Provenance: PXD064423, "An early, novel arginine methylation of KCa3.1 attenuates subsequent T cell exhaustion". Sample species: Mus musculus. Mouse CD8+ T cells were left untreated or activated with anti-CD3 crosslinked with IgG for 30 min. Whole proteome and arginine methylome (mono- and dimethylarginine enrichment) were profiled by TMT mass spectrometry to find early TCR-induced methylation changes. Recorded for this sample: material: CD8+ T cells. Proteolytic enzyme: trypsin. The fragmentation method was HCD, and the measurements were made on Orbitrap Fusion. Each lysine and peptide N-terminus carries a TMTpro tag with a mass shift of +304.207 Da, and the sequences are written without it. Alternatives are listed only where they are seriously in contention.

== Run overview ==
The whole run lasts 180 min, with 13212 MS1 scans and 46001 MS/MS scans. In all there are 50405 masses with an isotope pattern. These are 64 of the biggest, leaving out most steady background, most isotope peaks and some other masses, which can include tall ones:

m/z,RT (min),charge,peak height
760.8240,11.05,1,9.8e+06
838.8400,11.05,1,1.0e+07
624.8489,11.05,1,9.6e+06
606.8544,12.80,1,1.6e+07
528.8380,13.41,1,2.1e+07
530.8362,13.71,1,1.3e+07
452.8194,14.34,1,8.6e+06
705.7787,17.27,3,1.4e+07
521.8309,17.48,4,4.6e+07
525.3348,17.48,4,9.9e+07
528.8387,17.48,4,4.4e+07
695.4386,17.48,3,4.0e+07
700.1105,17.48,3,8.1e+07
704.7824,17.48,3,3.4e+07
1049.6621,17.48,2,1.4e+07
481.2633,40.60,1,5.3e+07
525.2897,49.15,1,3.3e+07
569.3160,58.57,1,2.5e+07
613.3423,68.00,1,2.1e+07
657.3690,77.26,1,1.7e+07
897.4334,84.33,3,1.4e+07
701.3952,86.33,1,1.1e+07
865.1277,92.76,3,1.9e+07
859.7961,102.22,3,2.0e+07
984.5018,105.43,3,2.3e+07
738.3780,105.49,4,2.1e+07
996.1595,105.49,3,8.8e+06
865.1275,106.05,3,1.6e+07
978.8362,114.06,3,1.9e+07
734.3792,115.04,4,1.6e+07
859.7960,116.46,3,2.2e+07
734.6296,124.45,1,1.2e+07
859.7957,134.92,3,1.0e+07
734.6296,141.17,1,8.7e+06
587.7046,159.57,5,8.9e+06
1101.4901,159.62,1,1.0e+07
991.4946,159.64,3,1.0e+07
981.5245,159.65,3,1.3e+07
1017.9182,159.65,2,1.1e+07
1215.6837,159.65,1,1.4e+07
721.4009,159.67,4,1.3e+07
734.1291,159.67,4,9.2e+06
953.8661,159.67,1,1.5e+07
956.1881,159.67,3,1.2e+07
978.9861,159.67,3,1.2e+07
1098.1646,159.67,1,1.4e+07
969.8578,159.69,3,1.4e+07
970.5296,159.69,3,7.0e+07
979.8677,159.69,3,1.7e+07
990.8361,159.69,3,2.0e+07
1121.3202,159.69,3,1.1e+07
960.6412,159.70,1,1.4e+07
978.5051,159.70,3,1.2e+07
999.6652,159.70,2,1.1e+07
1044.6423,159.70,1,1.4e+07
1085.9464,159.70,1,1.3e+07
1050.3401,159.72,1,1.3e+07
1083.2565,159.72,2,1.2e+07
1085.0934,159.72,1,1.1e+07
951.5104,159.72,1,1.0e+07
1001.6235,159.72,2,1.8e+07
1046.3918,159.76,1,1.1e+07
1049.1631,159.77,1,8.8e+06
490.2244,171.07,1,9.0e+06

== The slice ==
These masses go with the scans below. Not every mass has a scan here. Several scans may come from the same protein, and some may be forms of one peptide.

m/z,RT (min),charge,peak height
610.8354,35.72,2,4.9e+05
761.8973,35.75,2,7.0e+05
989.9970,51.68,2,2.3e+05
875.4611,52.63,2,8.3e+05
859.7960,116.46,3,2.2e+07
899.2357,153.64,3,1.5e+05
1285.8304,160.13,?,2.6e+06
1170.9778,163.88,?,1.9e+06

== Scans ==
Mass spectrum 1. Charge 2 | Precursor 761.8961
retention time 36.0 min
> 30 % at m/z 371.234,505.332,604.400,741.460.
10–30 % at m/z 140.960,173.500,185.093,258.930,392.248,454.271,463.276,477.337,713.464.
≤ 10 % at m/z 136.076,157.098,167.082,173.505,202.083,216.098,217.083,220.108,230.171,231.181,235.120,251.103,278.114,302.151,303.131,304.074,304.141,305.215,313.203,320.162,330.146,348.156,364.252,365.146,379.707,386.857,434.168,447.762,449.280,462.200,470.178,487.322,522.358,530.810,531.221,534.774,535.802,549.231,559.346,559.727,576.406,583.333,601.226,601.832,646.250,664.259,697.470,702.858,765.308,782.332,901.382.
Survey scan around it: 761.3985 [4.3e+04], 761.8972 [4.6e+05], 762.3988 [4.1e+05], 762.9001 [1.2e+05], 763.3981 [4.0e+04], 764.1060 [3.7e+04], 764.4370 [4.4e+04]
Suggested sequence: SIVHPSYNSNT
Match probability: 0.99
Peaks accounted for: 136.076 -> immonium Y, 157.098 -> internal-PS-CO, 167.082 -> internal-PS-H2O, 185.093 -> internal-PS, 202.083 -> internal-NS, 216.098 -> y2-H2O, 217.083 -> y2-NH3, 235.120 -> internal-HP, 251.103 -> internal-SY, 278.114 -> internal-YN, 303.131 -> y3-H2O, 305.215 -> tag ion, 330.146 -> internal-PSY-H2O, 348.156 -> internal-PSY, 364.252 -> a1, 365.146 -> internal-SYN, 392.248 -> b1, 454.271 -> b6-H2O++, 462.200 -> internal-PSYN, 463.276 -> b6++, 477.337 -> a2, 487.322 -> b2-H2O, 505.332 -> b2, 535.802 -> b7-H2O++, 549.231 -> internal-PSYNS, 576.406 -> a3, 601.832 -> b8++, 604.400 -> b3, 713.464 -> a4, 741.460 -> b4, 765.308 -> y7-NH3, 782.332 -> y7, 901.382 -> y8-H2O

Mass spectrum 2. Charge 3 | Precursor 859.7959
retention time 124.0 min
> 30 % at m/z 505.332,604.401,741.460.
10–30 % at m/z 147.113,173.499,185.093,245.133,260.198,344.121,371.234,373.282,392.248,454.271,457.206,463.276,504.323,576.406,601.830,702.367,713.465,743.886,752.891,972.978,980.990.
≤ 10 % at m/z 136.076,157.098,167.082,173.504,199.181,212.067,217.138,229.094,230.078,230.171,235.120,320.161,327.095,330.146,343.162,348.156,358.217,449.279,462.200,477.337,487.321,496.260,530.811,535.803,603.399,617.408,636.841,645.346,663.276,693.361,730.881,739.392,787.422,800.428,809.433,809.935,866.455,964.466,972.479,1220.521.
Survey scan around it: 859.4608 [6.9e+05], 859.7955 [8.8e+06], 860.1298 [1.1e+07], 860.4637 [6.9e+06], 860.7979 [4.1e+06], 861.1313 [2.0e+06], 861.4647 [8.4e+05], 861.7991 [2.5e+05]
Suggested sequence: EQIAEEIGNMWRTTYK
Match probability: 0.55
Peaks accounted for: 136.076 -> immonium Y, 358.217 -> y3++, 636.841 -> y7-NH3++, 645.346 -> y7++, 693.361 -> y8-H2O++, 702.367 -> y8++, 730.881 -> y9++, 787.422 -> y10++

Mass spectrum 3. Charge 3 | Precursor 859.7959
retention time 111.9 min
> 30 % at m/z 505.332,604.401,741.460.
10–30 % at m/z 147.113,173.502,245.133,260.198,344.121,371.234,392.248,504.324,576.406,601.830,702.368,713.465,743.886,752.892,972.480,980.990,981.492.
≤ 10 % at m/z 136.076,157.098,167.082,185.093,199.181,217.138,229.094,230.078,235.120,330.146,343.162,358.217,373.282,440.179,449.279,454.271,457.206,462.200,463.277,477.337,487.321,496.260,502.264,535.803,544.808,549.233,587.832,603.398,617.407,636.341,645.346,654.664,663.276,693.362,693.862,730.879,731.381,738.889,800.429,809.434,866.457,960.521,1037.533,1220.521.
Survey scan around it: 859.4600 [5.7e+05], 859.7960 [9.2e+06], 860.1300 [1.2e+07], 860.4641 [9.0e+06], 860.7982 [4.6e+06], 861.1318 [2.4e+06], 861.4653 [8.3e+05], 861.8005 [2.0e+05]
Suggested sequence: EQIAEEIGNMWRTTYK
Match probability: 0.40
Peaks accounted for: 136.076 -> immonium Y, 358.217 -> y3++, 636.341 -> y7-H2O++, 645.346 -> y7++, 693.362 -> y8-H2O++, 693.862 -> y8-NH3++, 702.368 -> y8++, 730.879 -> y9++, 731.381 -> y9++ isotope

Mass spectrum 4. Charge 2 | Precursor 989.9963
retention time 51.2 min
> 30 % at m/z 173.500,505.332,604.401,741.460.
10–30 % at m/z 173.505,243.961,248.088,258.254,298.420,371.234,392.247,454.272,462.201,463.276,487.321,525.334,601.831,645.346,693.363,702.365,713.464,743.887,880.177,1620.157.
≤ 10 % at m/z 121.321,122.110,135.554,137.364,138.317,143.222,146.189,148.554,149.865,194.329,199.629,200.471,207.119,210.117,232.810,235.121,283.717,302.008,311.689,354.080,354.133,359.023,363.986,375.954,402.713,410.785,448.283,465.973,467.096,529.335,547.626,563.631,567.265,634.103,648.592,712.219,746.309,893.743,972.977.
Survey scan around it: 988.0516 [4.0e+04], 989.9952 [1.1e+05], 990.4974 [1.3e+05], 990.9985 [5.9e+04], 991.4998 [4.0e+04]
Relative to scan 1, the neutral mass is about 456.20 Da heavier. Recurring here: scan 1's b1, b2, b3, b4 and b8++.
Suggested sequence: SIVHPSYNSNTLNND
Match probability: 0.99
Peaks accounted for: 248.088 -> y2, 392.247 -> b1, 462.201 -> internal-PSYN, 487.321 -> b2-H2O, 505.332 -> b2, 601.831 -> b8++, 604.401 -> b3, 645.346 -> b9++, 693.363 -> b10-H2O++, 702.365 -> b10++, 713.464 -> a4, 741.460 -> b4, 743.887 -> b11-H2O++

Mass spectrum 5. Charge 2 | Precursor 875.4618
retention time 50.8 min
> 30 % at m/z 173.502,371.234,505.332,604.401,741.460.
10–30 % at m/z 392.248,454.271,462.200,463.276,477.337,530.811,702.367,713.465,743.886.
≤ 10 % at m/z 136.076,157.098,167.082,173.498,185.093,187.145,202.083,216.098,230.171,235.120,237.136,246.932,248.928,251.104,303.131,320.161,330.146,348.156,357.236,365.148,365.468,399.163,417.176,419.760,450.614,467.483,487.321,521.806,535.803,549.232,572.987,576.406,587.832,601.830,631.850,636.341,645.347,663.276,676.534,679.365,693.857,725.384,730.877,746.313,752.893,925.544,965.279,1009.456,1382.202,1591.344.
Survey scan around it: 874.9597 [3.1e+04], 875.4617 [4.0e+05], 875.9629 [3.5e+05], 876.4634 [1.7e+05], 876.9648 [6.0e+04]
Relative to scan 1, this peptide measures about 227.13 Da heavier. The peaks in common include scan 1's b1, b2, b3, b4, b6++ and b8++. Moved by the same mass: that scan's y7 to 1009.456 (y9 here).
Suggested sequence: SIVHPSYNSNTLN
Match probability: 0.99
Peaks accounted for: 136.076 -> immonium Y, 157.098 -> internal-PS-CO, 167.082 -> internal-PS-H2O, 185.093 -> internal-PS, 202.083 -> internal-NS, 216.098 -> internal-NT, 235.120 -> internal-HP, 237.136 -> internal-VH, 251.104 -> internal-SY, 303.131 -> internal-SNT, 330.146 -> internal-PSY-H2O, 348.156 -> internal-PSY, 365.148 -> internal-SYN, 392.248 -> b1, 417.176 -> internal-NSNT, 454.271 -> b6-H2O++, 462.200 -> internal-PSYN, 463.276 -> b6++, 477.337 -> a2, 487.321 -> b2-H2O, 505.332 -> b2, 535.803 -> b7-H2O++, 549.232 -> internal-PSYNS, 576.406 -> a3, 601.830 -> b8++, 604.401 -> b3, 636.341 -> b9-H2O++, 645.347 -> b9++, 663.276 -> internal-PSYNSN, 693.857 -> b10-NH3++, 702.367 -> b10++, 713.465 -> a4, 741.460 -> b4, 743.886 -> b11-H2O++, 752.893 -> b11++, 925.544 -> b6, 1009.456 -> y9

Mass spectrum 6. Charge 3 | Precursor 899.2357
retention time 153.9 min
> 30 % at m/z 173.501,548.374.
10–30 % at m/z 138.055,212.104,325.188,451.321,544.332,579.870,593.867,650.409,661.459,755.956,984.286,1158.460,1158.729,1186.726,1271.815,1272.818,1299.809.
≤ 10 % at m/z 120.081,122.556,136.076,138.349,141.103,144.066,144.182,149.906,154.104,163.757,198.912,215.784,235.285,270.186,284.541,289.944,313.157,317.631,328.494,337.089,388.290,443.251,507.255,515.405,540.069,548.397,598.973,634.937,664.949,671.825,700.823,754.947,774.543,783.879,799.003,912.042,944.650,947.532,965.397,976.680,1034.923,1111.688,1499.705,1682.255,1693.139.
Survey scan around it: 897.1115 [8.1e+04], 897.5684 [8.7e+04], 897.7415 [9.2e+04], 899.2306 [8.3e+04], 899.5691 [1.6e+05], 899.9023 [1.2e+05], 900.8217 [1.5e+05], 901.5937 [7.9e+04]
Suggested sequence: RVTIAQGGVLPNIQAVLLPK
Match probability: 0.99
Peaks accounted for: 212.104 -> internal-PN, 325.188 -> internal-LPN, 451.321 -> y1, 544.332 -> b8++, 548.374 -> y2, 593.867 -> b9++, 650.409 -> b10++, 661.459 -> y3, 755.956 -> b12++, 774.543 -> y4, 912.042 -> b15++, 944.650 -> y6, 1158.729 -> a9, 1186.726 -> b9, 1271.815 -> a10, 1272.818 -> a10 isotope, 1299.809 -> b10

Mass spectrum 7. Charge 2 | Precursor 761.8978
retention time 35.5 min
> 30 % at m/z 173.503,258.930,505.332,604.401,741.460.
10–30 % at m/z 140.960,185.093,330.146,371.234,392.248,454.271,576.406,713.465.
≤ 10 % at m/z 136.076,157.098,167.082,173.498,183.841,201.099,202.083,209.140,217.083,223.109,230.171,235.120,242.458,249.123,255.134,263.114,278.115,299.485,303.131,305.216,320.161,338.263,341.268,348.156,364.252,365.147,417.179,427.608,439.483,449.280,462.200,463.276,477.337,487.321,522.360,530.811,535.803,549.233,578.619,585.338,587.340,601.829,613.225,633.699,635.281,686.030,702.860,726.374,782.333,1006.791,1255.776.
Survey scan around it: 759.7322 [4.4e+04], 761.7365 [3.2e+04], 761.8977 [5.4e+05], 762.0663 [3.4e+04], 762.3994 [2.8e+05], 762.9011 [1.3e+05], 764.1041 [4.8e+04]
Same precursor as scan 1. Recurring here: scan 1's b1, b2, b3, b4, b6++, b8++ and y7.
Suggested sequence: SIVHPSYNSNT
Match probability: 0.99
Peaks accounted for: 136.076 -> immonium Y, 157.098 -> internal-PS-CO, 167.082 -> internal-PS-H2O, 185.093 -> internal-PS, 202.083 -> internal-NS, 217.083 -> y2-NH3, 235.120 -> internal-HP, 278.115 -> internal-YN, 303.131 -> y3-H2O, 305.216 -> tag ion, 330.146 -> internal-PSY-H2O, 348.156 -> internal-PSY, 364.252 -> a1, 365.147 -> internal-SYN, 392.248 -> b1, 417.179 -> y4-H2O, 454.271 -> b6-H2O++, 462.200 -> internal-PSYN, 463.276 -> b6++, 477.337 -> a2, 487.321 -> b2-H2O, 505.332 -> b2, 535.803 -> b7-H2O++, 549.233 -> internal-PSYNS, 576.406 -> a3, 601.829 -> b8++, 604.401 -> b3, 713.465 -> a4, 741.460 -> b4, 782.333 -> y7

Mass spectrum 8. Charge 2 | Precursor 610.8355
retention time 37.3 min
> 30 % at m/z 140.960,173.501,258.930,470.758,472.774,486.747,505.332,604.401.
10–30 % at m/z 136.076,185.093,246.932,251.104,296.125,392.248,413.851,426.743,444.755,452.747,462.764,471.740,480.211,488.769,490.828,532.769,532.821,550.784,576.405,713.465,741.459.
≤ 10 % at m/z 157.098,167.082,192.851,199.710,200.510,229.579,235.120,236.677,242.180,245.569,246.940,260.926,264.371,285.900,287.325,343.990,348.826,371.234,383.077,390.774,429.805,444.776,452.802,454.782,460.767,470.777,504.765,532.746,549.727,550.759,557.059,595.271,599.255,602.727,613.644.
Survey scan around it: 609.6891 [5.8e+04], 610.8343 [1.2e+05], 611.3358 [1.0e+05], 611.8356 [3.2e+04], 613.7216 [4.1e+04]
Relative to scan 1, the neutral mass is about 302.12 Da lighter. The peaks in common include scan 1's b1, b2, b3 and b4. Shifted by that mass: scan 1's y7 to 480.211 (y4 here).
Suggested sequence: SIVHPSYN
Match probability: 0.90
Peaks accounted for: 136.076 -> immonium Y, 296.125 -> y2, 371.234 -> b4++, 392.248 -> b1, 480.211 -> y4, 505.332 -> b2, 576.405 -> a3, 599.255 -> y5-H2O, 604.401 -> b3, 713.465 -> a4, 741.459 -> b4

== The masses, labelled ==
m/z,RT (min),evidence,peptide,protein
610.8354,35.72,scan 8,SIVHPSYN,"PRSS1 of Bos taurus, a contaminant"
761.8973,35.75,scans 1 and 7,SIVHPSYNSNT,"PRSS1 of Bos taurus, a contaminant"
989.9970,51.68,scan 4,SIVHPSYNSNTLNND,"PRSS1 of Bos taurus, a contaminant"
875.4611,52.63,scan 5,SIVHPSYNSNTLN,"PRSS1 of Bos taurus, a contaminant"
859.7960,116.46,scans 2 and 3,EQIAEEIGNMWRTTYK (uncertain),"Dnah3, if the peptide is right"
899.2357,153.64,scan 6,RVTIAQGGVLPNIQAVLLPK,H2ac4 (or a close relative)
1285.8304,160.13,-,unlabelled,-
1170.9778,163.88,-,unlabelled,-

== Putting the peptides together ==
- Scans 1, 4, 5, 7 and 8: 4 peptides of Serine protease 1 (PRSS1, P00760, Bos taurus), a common contaminant. These scans cover residues 93-107 of its 246 residues.